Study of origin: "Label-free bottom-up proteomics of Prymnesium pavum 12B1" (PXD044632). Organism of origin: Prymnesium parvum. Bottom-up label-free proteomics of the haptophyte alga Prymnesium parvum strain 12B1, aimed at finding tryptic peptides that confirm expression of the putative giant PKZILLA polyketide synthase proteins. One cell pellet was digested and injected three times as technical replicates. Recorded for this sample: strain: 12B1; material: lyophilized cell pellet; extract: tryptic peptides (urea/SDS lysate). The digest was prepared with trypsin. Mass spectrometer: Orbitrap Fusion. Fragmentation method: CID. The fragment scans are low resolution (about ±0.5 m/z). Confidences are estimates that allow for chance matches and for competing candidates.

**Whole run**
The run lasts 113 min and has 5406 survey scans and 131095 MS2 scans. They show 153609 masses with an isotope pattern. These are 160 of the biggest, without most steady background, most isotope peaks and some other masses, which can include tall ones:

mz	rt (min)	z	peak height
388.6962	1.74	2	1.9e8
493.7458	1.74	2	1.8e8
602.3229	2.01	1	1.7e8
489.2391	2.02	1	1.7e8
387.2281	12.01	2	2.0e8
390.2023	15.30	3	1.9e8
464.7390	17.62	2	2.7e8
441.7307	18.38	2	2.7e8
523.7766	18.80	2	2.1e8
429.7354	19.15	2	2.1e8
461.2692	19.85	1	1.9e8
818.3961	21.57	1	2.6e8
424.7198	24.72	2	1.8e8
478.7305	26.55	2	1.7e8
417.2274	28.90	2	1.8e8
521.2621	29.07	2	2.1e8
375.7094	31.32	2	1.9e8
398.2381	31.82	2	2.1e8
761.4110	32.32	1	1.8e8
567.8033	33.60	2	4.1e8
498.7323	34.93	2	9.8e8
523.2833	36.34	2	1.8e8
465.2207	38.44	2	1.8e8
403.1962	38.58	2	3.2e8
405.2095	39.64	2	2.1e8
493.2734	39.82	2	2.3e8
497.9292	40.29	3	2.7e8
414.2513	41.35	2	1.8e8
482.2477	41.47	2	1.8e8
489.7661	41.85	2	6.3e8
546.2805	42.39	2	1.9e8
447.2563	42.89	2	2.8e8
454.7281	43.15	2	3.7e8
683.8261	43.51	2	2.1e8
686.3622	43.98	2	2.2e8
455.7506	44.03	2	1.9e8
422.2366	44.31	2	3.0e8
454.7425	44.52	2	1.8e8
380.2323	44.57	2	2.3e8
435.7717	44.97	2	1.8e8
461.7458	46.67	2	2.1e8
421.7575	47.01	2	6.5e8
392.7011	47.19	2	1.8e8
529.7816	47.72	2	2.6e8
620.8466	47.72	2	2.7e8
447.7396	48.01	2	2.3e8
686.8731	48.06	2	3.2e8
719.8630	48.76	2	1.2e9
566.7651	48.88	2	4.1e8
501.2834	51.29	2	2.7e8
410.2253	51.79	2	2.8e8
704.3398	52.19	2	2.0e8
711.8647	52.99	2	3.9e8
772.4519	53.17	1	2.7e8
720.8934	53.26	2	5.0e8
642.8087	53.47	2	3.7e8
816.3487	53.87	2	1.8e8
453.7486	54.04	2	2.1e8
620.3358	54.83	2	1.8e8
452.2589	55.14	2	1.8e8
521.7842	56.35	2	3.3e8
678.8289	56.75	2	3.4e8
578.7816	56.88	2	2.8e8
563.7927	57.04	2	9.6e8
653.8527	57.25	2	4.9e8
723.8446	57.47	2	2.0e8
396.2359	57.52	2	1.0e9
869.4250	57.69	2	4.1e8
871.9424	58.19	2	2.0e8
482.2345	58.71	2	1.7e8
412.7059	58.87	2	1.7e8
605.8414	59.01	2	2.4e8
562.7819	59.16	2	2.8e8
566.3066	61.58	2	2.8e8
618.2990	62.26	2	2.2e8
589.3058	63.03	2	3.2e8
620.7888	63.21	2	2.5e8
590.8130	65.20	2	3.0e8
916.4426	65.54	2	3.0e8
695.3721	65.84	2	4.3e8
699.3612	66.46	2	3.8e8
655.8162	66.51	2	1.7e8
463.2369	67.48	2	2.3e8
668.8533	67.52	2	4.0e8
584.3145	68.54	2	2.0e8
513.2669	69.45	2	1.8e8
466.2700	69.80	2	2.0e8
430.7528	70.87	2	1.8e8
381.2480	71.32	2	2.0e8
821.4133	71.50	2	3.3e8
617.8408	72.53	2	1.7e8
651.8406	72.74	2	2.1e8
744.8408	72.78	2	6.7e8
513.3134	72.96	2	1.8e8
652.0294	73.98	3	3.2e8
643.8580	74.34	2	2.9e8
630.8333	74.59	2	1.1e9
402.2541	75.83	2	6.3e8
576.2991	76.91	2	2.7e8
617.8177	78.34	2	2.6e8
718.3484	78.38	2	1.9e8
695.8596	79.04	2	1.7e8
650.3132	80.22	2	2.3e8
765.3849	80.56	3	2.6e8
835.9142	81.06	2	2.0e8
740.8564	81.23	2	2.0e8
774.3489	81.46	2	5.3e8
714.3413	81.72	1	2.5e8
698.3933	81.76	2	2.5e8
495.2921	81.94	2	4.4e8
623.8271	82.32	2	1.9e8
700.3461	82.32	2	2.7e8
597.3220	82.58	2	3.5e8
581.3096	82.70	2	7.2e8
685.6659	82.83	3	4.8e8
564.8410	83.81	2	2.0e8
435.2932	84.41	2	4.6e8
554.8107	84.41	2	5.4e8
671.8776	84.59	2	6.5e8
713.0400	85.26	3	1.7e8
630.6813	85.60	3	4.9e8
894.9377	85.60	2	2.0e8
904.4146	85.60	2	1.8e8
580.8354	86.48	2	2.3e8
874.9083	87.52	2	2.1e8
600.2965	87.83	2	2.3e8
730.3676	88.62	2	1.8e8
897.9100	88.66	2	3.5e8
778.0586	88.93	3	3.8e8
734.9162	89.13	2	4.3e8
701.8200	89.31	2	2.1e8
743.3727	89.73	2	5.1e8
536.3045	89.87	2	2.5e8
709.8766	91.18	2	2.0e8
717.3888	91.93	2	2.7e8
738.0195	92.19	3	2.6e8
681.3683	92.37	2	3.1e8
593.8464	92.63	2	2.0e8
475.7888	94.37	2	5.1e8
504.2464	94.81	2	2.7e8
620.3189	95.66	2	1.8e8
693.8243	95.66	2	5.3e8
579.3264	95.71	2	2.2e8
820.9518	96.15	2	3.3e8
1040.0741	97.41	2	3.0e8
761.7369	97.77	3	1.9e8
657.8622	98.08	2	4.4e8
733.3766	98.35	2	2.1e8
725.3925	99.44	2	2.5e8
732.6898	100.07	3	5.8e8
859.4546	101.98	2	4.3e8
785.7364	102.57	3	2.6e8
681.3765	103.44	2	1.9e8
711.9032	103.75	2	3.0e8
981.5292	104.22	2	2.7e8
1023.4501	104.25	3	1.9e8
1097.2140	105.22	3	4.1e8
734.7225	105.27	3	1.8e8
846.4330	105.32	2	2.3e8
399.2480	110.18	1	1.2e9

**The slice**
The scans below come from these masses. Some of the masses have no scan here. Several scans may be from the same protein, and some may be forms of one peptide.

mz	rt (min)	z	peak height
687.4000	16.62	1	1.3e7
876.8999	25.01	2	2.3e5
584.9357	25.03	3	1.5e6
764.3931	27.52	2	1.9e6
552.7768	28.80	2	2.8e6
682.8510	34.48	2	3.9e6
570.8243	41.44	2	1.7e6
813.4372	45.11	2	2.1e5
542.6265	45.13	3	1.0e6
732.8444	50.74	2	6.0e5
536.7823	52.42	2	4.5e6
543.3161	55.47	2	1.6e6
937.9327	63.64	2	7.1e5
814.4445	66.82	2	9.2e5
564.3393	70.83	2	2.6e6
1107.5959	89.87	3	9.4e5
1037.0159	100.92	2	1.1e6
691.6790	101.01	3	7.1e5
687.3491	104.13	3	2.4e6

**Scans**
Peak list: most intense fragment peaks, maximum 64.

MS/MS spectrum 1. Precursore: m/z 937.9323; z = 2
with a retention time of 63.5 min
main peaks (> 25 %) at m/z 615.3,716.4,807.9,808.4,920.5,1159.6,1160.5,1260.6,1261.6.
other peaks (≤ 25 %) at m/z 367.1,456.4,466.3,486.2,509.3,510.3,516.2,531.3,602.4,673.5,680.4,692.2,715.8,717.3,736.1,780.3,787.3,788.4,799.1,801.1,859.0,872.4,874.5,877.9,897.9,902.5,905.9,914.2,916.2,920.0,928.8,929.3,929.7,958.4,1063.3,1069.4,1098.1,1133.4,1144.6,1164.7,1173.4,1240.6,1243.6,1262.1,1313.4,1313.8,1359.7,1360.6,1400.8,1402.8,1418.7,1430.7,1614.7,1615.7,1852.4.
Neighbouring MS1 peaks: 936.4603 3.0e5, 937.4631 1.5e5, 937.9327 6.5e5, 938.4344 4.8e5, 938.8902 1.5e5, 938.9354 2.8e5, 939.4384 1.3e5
First choice: MEPSAVTPEEEEAGGITK, fairly confident
Assignments:
516.2 b5
615.3 b6
680.4 y13^2
715.8 y14^2
716.4 b7
717.3 b7+i
787.3 y8-NH3
807.9 y16^2
872.4 y17^2
929.7 precursor-NH3^2
1159.6 y11
1160.5 y11+i
1243.6 y12-NH3
1260.6 y12
1261.6 y12+i
1359.7 y13
1360.6 y13+i
1430.7 y14
1614.7 y16

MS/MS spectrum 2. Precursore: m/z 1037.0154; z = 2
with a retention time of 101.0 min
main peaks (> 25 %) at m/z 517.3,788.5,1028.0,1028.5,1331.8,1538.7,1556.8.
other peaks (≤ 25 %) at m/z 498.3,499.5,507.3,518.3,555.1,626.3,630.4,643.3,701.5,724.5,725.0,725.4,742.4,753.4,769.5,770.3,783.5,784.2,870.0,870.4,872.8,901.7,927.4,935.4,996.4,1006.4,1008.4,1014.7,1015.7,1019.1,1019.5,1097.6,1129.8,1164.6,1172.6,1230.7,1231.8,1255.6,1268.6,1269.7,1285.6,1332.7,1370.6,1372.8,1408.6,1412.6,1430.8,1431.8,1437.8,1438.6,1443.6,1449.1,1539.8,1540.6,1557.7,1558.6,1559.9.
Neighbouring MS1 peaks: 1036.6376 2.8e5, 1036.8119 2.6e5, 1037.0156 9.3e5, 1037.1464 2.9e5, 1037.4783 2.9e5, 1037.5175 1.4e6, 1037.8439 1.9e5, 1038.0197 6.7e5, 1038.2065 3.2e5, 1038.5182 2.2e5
First choice: QEEGAGAVTTDLLSAIPEGSK, confident
Assignments:
498.3 b5-NH3
517.3 y5
518.3 y5+i
555.1 b6-NH3
626.3 b7-NH3
630.4 y6
643.3 b7
701.5 y7
724.5 b8-H2O
725.4 b8-NH3
742.4 b8
788.5 y8
901.7 y9
927.4 b10-NH3
1014.7 y10
1015.7 y10+i
1028.0 precursor-H2O^2
1172.6 b12
1230.7 y12
1231.8 y12+i
1268.6 b13-NH3
1269.7 b13-NH3+i
1285.6 b13
1331.8 y13
1332.7 y13+i
1372.8 b14
1430.8 y14
1431.8 y14+i
1443.6 b15
1538.7 b16-H2O
1556.8 b16
1557.7 b16+i

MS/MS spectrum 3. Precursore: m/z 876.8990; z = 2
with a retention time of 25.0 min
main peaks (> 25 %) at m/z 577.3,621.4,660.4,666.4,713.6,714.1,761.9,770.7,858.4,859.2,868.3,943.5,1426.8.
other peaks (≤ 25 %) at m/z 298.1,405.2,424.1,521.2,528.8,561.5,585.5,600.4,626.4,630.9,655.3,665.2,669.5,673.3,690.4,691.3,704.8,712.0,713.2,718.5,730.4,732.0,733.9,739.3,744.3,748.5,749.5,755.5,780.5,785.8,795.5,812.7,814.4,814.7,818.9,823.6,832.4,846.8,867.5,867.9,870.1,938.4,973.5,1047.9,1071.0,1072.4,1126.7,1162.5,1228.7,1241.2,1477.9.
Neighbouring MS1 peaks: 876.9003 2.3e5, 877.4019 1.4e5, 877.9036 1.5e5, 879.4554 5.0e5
First choice: VLNPGAEEGHQSEEEK, confident
Assignments:
405.2 y3
621.4 y5
714.1 y13^2
749.5 y6
761.9 y14-H2O^2
867.5 b9
868.3 precursor-H2O^2
943.5 y8
1426.8 y13
1477.9 b14

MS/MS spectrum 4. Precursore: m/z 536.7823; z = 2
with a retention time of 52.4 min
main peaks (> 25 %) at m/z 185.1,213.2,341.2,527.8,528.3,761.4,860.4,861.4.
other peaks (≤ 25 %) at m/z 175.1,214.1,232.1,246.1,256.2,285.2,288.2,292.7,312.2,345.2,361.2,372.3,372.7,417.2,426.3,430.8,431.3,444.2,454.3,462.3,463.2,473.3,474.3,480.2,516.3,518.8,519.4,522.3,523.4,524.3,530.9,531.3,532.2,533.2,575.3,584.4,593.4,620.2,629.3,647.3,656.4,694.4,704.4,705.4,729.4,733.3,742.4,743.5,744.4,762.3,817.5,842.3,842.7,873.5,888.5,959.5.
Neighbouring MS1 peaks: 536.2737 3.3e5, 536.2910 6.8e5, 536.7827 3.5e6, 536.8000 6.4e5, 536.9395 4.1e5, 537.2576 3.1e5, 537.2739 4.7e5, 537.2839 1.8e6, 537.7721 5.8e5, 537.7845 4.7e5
First choice: IVVNDDELR, confident
Assignments:
175.1 y1
185.1 a2
213.2 b2
288.2 y2
312.2 b3
372.3 y6-H2O^2
417.2 y3
426.3 b4
430.8 y7^2
524.3 b5-NH3
527.8 precursor-H2O^2
629.3 y5-H2O
647.3 y5
656.4 b6
761.4 y6
762.3 y6+i
860.4 y7
861.4 y7+i
959.5 y8

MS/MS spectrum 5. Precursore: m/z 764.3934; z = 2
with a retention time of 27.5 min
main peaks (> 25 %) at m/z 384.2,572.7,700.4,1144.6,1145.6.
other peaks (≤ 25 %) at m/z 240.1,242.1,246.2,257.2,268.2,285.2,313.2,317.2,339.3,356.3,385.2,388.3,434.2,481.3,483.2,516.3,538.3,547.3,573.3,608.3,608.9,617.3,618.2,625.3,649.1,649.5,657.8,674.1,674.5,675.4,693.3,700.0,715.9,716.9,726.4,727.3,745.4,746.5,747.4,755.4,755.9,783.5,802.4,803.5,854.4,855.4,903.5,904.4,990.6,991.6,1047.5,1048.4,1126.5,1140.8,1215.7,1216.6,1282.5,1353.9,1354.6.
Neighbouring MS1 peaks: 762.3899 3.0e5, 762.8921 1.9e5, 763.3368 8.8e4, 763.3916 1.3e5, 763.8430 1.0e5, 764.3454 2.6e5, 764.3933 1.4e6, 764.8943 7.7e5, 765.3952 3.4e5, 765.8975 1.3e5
First choice: AAAVAPGSTGAGTQAAAR, confident
Assignments:
246.2 y2
285.2 a4
313.2 b4
317.2 y3
356.3 a5
384.2 b5
385.2 b5+i
388.3 y4
481.3 b6
516.3 y5
538.3 b7
572.7 y13^2
608.3 y14^2 or b8-NH3
617.3 y6
625.3 b8
657.8 y15^2
674.5 y7
675.4 y7+i
693.3 y16^2
726.4 b9
745.4 y8
802.4 y9
803.5 y9+i
854.4 b11
855.4 b11+i
903.5 y10
904.4 y10+i
990.6 y11
1047.5 y12
1048.4 y12+i
1126.5 y13-H2O
1144.6 y13
1145.6 y13+i
1215.7 y14
1216.6 y14+i
1282.5 b16

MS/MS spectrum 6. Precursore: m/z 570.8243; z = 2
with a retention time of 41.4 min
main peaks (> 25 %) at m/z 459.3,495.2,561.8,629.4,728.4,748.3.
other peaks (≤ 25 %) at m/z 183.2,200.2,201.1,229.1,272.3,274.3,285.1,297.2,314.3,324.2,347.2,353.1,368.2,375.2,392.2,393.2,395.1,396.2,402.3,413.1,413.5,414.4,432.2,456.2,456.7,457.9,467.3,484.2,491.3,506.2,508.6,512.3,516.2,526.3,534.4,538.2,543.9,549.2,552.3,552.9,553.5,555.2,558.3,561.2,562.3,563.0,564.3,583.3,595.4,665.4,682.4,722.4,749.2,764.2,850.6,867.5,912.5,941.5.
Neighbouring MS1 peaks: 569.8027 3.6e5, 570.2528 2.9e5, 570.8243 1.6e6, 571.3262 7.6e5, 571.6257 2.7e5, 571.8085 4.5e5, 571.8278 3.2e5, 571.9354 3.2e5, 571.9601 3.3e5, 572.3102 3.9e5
First choice: QANVVAVGQVR, confident
Assignments:
183.2 b2-NH3
200.2 b2
274.3 y2
297.2 b3-NH3
314.3 b3
395.1 b4-H2O
396.2 b4-NH3
402.3 y3
413.1 b4
459.3 y4
495.2 b5-NH3
512.3 b5
558.3 y5
561.8 precursor-H2O^2
583.3 b6
629.4 y6
665.4 b7-NH3
682.4 b7
722.4 b8-NH3
728.4 y7
867.5 b9
941.5 y9

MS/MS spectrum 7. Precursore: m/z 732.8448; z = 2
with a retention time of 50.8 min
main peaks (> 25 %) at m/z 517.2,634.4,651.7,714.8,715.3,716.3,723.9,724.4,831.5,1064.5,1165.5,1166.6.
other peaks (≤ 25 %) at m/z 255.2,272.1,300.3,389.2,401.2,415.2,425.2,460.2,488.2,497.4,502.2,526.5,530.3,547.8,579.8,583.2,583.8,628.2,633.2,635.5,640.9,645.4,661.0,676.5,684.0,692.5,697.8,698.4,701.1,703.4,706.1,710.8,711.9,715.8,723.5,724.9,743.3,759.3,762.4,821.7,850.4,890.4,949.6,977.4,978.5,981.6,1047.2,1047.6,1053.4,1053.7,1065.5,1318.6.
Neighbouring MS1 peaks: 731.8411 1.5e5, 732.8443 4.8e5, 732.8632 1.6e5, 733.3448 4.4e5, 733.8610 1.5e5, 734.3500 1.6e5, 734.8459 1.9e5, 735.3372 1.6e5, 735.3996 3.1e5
First choice: WLTSSMNQGGQQK, confident
Assignments:
272.1 a2
300.3 b2
401.2 b3
460.2 y4
488.2 b4
517.2 y5
583.2 y11^2
628.2 y6-NH3
645.4 y6
723.9 precursor-H2O^2
759.3 y7
890.4 y8
977.4 y9
978.5 y9+i
1064.5 y10
1065.5 y10+i
1165.5 y11
1166.6 y11+i
1318.6 b12

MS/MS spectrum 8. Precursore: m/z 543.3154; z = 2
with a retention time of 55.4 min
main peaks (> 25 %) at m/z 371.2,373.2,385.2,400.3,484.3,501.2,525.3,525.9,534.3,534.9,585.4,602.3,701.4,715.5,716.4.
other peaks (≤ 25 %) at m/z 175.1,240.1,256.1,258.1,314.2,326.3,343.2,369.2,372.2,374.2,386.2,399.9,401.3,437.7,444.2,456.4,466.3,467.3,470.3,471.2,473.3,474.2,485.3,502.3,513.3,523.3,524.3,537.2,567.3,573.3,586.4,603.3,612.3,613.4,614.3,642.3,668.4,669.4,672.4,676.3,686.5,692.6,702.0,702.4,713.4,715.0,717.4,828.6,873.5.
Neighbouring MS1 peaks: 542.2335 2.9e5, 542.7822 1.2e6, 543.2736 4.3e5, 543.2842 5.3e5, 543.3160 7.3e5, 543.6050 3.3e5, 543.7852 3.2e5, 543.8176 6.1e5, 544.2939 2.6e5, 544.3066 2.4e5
First choice: GSLIITTPQR, confident
Assignments:
175.1 y1
240.1 b3-H2O
258.1 b3
343.2 a4
371.2 b4
372.2 b4+i
400.3 y3
401.3 y3+i
466.3 b5-H2O
467.3 b5-H2O+i
484.3 b5
485.3 b5+i
501.2 y4
502.3 y4+i
534.3 precursor-H2O^2
567.3 b6-H2O
585.4 b6
586.4 b6+i
602.3 y5
603.3 y5+i
668.4 b7-H2O
669.4 b7-H2O+i
686.5 b7
715.5 y6
716.4 y6+i
828.6 y7

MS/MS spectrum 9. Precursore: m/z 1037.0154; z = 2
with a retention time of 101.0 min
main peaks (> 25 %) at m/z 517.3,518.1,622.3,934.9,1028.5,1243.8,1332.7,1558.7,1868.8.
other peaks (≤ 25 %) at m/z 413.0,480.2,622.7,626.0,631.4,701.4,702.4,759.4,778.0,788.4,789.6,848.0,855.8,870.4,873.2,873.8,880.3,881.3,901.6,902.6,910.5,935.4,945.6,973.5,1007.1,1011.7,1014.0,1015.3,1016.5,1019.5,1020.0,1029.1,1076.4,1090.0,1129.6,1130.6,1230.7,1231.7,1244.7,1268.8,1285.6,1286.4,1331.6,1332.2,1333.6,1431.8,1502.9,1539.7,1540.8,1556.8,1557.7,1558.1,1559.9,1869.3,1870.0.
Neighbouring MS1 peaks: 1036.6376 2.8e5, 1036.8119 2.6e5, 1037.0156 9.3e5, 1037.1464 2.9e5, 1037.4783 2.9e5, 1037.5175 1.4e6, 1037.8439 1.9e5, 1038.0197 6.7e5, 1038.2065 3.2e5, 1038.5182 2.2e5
The same precursor as scan 2 and at about the same time. Shared peaks include scan 2's b13, b16, y5, y7, y8, y9, y12 and y13.
First choice: QEEGAGAVTTDLLSAIPEGSK, fairly confident
Assignments:
517.3 y5
518.1 y5+i
701.4 y7
702.4 y7+i
788.4 y8
901.6 y9
973.5 y20^2
1028.5 precursor-H2O^2
1129.6 y11
1130.6 y11+i
1230.7 y12
1285.6 b13
1286.4 b13+i
1331.6 y13
1539.7 b16-NH3
1540.8 b16-NH3+i
1556.8 b16
1558.7 y16
1559.9 y16+i

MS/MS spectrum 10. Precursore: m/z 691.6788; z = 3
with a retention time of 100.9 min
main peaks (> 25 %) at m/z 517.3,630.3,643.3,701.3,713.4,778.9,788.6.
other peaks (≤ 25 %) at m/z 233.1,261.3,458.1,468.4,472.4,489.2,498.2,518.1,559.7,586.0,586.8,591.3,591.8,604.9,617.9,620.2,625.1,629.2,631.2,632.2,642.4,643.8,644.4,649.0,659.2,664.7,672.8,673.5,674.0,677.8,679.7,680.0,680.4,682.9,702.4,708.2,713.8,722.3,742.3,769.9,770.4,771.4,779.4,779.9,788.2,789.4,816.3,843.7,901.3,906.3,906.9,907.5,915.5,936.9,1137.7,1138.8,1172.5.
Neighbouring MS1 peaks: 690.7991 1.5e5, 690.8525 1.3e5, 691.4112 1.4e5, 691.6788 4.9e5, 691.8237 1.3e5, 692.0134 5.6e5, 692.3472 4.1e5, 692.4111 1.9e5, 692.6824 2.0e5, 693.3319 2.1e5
The same neutral mass as scan 2, at another charge and at about the same time. The peaks in common include that scan's b8, b12, y5, y6, y7 and y8.
First choice: QEEGAGAVTTDLLSAIPEGSK, fairly confident
Assignments:
498.2 b5-NH3
517.3 y5
518.1 y5+i
586.8 b12^2
630.3 y6
631.2 y6+i
643.3 b7 or b13^2
677.8 b14-H2O^2
701.3 y7
702.4 y7+i
713.4 b15-H2O^2
722.3 b15^2
742.3 b8
769.9 b16-H2O^2
778.9 b16^2
788.6 y8
789.4 y8+i
1172.5 b12

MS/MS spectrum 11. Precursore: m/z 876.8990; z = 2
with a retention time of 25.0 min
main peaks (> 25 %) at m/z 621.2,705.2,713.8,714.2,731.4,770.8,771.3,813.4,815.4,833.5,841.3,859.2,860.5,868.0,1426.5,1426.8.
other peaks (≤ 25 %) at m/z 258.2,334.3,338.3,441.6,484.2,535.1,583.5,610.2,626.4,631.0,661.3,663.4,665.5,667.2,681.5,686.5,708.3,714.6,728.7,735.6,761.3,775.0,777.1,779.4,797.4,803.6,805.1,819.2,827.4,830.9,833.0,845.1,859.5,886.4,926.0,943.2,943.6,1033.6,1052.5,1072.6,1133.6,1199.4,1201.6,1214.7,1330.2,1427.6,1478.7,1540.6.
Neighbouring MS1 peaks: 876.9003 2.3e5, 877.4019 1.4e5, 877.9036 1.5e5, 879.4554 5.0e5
The same precursor as scan 3 and at about the same time. The peaks in common include that scan's y5, y8, y13 and y13^2.
First choice: VLNPGAEEGHQSEEEK, confident
Assignments:
258.2 y2-H2O
535.1 b6-NH3
621.2 y5
663.4 b7-H2O
665.5 y12^2
681.5 b7
714.2 y13^2
731.4 y6-H2O
770.8 y14^2
827.4 y15^2
868.0 precursor-H2O^2
886.4 y7
943.6 y8
1072.6 y9
1201.6 y10 or b12-H2O
1426.8 y13
1427.6 y13+i
1540.6 y14

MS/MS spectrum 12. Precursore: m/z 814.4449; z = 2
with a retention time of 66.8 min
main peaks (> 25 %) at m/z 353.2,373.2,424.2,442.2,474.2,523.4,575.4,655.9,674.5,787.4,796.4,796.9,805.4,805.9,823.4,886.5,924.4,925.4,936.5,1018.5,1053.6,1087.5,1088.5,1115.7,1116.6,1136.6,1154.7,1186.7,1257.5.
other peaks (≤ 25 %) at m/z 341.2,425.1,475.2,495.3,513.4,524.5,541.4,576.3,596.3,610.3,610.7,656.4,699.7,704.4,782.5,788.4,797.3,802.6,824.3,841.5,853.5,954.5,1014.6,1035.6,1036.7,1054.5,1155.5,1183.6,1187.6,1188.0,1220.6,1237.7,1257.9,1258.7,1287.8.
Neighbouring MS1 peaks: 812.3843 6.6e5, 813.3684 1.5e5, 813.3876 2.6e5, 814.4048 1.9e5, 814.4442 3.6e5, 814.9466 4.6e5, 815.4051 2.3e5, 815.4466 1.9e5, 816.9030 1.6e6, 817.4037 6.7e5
First choice: EQIAATQVIVTTPEK, confident
Assignments:
353.2 b3-H2O
373.2 y3
424.2 b4-H2O
425.1 b4-H2O+i
442.2 b4
474.2 y4
475.2 y4+i
495.3 b5-H2O
513.4 b5
575.4 y5
576.3 y5+i
596.3 b6-H2O
656.4 y6-H2O
674.5 y6
787.4 y7
788.4 y7+i
805.4 precursor-H2O^2
823.4 b8-H2O
824.3 b8-H2O+i
841.5 b8
886.5 y8
936.5 b9-H2O
954.5 b9
1014.6 y9
1035.6 b10-H2O
1036.7 b10-H2O+i
1053.6 b10
1054.5 b10+i
1115.7 y10
1116.6 y10+i
1136.6 b11-H2O
1154.7 b11
1155.5 b11+i
1186.7 y11
1187.6 y11+i
1237.7 b12-H2O

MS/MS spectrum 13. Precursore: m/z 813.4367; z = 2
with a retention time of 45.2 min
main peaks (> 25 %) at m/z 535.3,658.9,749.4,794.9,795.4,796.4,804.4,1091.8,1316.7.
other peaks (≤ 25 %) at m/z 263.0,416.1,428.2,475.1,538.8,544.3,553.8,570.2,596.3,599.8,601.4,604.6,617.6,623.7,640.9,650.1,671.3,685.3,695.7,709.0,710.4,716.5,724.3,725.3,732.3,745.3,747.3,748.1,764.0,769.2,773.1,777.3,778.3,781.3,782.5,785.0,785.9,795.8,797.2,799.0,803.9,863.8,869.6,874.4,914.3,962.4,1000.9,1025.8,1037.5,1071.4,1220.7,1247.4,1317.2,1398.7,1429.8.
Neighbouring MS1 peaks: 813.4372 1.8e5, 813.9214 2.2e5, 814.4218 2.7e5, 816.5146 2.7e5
First choice: VPIPVKENVDETSAK, confident
Assignments:
535.3 y5
650.1 y6 or y12-H2O^2
658.9 y12^2
749.4 y7
764.0 y14^2
804.4 precursor-H2O^2
1091.8 b10
1220.7 b11
1316.7 y12
1429.8 y13

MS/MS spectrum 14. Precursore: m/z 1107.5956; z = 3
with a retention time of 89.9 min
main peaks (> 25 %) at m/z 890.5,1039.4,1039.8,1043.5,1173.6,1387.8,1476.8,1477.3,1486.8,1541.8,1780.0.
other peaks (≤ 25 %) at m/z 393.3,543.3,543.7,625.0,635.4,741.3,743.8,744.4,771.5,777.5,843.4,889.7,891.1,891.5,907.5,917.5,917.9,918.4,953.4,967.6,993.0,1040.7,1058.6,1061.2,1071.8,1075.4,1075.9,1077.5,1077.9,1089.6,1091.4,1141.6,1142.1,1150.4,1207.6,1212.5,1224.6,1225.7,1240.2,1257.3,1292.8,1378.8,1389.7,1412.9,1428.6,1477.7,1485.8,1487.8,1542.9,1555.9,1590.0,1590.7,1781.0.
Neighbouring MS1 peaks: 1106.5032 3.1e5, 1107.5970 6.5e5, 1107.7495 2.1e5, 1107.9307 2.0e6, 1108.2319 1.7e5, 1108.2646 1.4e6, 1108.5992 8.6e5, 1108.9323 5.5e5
First choice: LPSAPVATAVPLSHAEPPVVYGQPVATQPVEAK, confident
Assignments:
543.3 y5
743.8 y14^2
771.5 b16^2
843.4 y8
890.5 y17^2
907.5 b10
918.4 b19^2
967.6 b20^2
1039.4 y10
1077.9 b22^2
1141.6 b23^2
1207.6 y23^2 or y12-NH3
1224.6 y12
1225.7 y12+i
1257.3 y24^2
1292.8 y25^2
1378.8 y27^2
1387.8 y13
1389.7 b28^2
1412.9 b15
1428.6 y28^2
1476.8 y29^2
1486.8 y14
1541.8 b16
1542.9 b16+i
1555.9 y31^2
1780.0 y17
1781.0 y17+i

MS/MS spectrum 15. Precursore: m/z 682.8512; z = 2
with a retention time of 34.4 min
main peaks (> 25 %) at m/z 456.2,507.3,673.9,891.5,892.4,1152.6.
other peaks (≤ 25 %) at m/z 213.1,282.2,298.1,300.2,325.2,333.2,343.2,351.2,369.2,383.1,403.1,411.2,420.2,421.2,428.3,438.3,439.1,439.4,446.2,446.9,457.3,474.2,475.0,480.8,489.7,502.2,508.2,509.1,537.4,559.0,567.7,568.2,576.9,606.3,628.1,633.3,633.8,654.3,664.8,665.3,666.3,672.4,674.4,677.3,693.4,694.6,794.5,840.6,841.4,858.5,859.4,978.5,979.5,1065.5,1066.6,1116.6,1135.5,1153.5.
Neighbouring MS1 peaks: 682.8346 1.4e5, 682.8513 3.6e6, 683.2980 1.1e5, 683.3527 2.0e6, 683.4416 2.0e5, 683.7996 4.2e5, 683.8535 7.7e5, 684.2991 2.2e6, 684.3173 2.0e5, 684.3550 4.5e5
First choice: VLSSSPTSVSSSAR, confident
Assignments:
213.1 b2
282.2 b3-H2O
300.2 b3
333.2 y3
369.2 b4-H2O
420.2 y4
421.2 y4+i
456.2 b5-H2O
457.3 b5-H2O+i
474.2 b5
507.3 y5
508.2 y5+i
576.9 y12^2
606.3 y6
633.3 y13^2
654.3 b7-H2O
672.4 b7
673.9 precursor-H2O^2
693.4 y7
694.6 y7+i
794.5 y8
840.6 b9-H2O
841.4 b9-H2O+i
858.5 b9
859.4 b9+i
891.5 y9
892.4 y9+i
978.5 y10
979.5 y10+i
1065.5 y11
1066.6 y11+i
1135.5 y12-NH3
1152.6 y12
1153.5 y12+i

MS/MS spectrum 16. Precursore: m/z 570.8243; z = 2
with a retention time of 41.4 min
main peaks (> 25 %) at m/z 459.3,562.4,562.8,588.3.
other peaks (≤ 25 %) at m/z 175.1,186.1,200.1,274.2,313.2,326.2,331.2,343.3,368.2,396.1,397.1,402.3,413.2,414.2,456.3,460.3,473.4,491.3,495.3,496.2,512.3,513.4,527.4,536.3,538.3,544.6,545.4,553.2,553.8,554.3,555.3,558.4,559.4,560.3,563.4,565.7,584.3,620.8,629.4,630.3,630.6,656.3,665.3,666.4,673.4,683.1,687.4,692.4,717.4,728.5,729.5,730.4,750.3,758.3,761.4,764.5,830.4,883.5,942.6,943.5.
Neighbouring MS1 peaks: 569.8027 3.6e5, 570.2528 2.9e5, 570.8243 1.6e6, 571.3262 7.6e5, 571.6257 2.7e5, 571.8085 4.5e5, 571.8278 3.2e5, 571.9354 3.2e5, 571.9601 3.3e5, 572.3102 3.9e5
The same precursor as scan 6 and at about the same time. Recurring here: that scan's b4, b5, y2, y3, y4, y5, y6 and y7.
First choice: QANVVAVGQVR, confident
Assignments:
175.1 y1
200.1 b2
274.2 y2
396.1 b4-NH3
402.3 y3
413.2 b4
459.3 y4
495.3 b5-NH3
512.3 b5
558.4 y5
629.4 y6
728.5 y7

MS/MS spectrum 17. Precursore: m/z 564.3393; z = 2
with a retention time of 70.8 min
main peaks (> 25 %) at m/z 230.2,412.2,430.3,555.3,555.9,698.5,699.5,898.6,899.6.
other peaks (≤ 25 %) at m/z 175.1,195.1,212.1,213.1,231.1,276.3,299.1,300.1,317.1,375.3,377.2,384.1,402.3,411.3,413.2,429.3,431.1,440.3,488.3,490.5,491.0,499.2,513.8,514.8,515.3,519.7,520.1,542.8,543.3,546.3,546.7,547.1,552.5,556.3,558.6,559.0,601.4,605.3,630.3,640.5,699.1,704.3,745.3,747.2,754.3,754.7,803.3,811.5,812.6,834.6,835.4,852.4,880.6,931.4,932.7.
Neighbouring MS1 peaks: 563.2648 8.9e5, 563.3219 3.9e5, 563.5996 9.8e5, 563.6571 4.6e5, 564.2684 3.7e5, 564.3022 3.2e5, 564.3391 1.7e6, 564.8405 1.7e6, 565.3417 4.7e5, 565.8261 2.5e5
First choice: TQSLPIIVTR, confident
Assignments:
175.1 y1
212.1 b2-H2O
213.1 b2-NH3
230.2 b2
276.3 y2
299.1 b3-H2O
317.1 b3
375.3 y3
402.3 a4
412.2 b4-H2O
430.3 b4
431.1 b4+i
488.3 y4
555.3 precursor-H2O^2
601.4 y5
640.5 b6
698.5 y6
811.5 y7
880.6 y8-H2O
898.6 y8
899.6 y8+i

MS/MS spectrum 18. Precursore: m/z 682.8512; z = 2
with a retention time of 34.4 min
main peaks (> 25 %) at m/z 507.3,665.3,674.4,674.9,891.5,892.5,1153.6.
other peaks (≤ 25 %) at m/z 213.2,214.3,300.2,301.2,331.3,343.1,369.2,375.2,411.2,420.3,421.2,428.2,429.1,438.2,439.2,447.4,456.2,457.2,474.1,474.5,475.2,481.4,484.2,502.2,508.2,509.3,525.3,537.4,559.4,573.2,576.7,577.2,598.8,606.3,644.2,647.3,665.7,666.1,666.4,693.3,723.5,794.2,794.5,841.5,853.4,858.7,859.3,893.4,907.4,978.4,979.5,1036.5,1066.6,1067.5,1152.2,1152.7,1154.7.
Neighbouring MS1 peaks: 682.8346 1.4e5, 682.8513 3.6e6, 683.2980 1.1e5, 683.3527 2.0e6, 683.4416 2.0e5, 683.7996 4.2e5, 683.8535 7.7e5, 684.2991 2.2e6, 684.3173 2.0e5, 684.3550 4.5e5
Same precursor as scan 15 and at about the same time. Recurring here: scan 15's y4, y5, y6, y7, y8, y9, y10 and y12.
First choice: VLSSSPTSVSSSAR, confident
Assignments:
213.2 b2
300.2 b3
369.2 b4-H2O
420.3 y4
456.2 b5-H2O
474.1 b5
507.3 y5
606.3 y6
693.3 y7
794.5 y8
891.5 y9
978.4 y10
1152.7 y12

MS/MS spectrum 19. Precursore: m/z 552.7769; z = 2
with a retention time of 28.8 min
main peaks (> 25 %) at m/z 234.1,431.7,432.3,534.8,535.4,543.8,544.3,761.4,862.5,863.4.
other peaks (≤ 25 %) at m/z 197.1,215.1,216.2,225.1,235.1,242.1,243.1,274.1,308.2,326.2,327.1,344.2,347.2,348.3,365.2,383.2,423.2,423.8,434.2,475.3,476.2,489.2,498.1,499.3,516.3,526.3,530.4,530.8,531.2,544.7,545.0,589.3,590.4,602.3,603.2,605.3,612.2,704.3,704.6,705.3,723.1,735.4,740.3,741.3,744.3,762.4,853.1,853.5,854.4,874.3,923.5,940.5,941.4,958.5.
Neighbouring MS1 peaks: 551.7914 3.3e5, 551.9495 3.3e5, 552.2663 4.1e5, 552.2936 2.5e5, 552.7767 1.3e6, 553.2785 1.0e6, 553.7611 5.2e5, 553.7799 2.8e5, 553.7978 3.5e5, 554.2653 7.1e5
First choice: ELTGDNQLSK, confident
Assignments:
215.1 a2
225.1 b2-H2O
234.1 y2
243.1 b2
326.2 b3-H2O
344.2 b3
347.2 y3
383.2 b4-H2O
431.7 y8^2
475.3 y4
476.2 y4+i
498.1 b5-H2O
499.3 b5-H2O+i
516.3 b5
543.8 precursor-H2O^2
589.3 y5
590.4 y5+i
602.3 a6
612.2 b6-H2O
704.3 y6
740.3 b7-H2O
744.3 y7-NH3
761.4 y7
762.4 y7+i
853.5 b8-H2O
862.5 y8
863.4 y8+i
940.5 b9-H2O

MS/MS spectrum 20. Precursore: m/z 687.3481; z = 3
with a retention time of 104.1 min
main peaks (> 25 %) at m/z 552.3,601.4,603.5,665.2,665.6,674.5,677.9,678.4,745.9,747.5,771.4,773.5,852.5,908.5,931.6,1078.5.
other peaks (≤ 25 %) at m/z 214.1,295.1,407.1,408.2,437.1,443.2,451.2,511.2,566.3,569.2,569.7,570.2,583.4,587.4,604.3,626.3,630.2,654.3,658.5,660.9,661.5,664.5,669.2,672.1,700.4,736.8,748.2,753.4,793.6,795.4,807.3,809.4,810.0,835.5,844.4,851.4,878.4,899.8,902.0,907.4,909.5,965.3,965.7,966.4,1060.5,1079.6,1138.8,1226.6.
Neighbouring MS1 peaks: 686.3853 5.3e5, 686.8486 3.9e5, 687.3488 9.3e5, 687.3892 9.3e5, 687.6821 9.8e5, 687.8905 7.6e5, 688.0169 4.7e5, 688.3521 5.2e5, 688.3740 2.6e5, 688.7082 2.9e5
First choice: EQVNVLGLADDIDSYRPR, confident
Assignments:
511.2 y8^2 or b10-H2O^2
552.3 b5-H2O
660.9 y11^2
678.4 y5
745.9 y13^2
795.4 y14^2
835.5 b8-H2O
852.5 y15^2
902.0 y16^2
966.4 y17^2

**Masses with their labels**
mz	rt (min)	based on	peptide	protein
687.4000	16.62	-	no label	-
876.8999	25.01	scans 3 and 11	VLNPGAEEGHQSEEEK	Protein kinase domain-containing protein (A0AB34JDT4)
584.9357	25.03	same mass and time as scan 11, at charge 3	VLNPGAEEGHQSEEEK	Protein kinase domain-containing protein (A0AB34JDT4)
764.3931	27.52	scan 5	AAAVAPGSTGAGTQAAAR	Regulator of microtubule dynamics protein 1 (A0AB34J655)
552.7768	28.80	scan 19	ELTGDNQLSK	RNA helicase (A0AB34K638)
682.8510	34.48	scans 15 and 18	VLSSSPTSVSSSAR	Uncharacterized protein (A0AB34JHC6)
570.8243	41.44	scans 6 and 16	QANVVAVGQVR	cGMP-dependent protein kinase (A0AB34J4E9)
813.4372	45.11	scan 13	VPIPVKENVDETSAK	RNA helicase (A0AB34K638)
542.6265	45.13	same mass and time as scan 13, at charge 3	VPIPVKENVDETSAK	RNA helicase (A0AB34K638)
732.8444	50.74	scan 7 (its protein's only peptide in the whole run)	WLTSSMNQGGQQK	GST N-terminal domain-containing protein (A0AB34IIS0) (rests on one peptide)
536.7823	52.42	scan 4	IVVNDDELR	Protein kinase domain-containing protein (A0AB34JDT4)
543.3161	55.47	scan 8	GSLIITTPQR	RNA helicase (A0AB34K638)
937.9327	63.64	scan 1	MEPSAVTPEEEEAGGITK	Protein kinase domain-containing protein (A0AB34JDT4)
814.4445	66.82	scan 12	EQIAATQVIVTTPEK	RNA helicase (A0AB34K638)
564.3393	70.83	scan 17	TQSLPIIVTR	Uncharacterized protein (A0AB34JHC6)
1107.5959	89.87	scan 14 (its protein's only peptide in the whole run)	LPSAPVATAVPLSHAEPPVVYGQPVATQPVEAK	Tudor domain-containing protein (A0AB34IBL6) (rests on one peptide)
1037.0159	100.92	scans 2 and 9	QEEGAGAVTTDLLSAIPEGSK	RNA helicase (A0AB34K638)
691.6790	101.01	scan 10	QEEGAGAVTTDLLSAIPEGSK	RNA helicase (A0AB34K638)
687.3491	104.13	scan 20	EQVNVLGLADDIDSYRPR	RNA helicase (A0AB34K638)

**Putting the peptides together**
- Scans 1, 3, 4 and 11: 3 peptides of Protein kinase domain-containing protein (AB1Y20_003162, A0AB34JDT4). These scans cover residues 346-361, 484-492 and 599-616 of its 776 residues.
- Scans 2, 8, 9, 10, 12, 13, 19 and 20: 6 peptides of RNA helicase (AB1Y20_000349, A0AB34K638). These scans cover residues 82-99, 428-448, 614-638, 1094-1108 and 1469-1478 of its 2193 residues.
- Scans 15, 17 and 18: 2 peptides of Uncharacterized protein (AB1Y20_023613, A0AB34JHC6). These scans cover residues 442-451 and 480-493 of its 933 residues.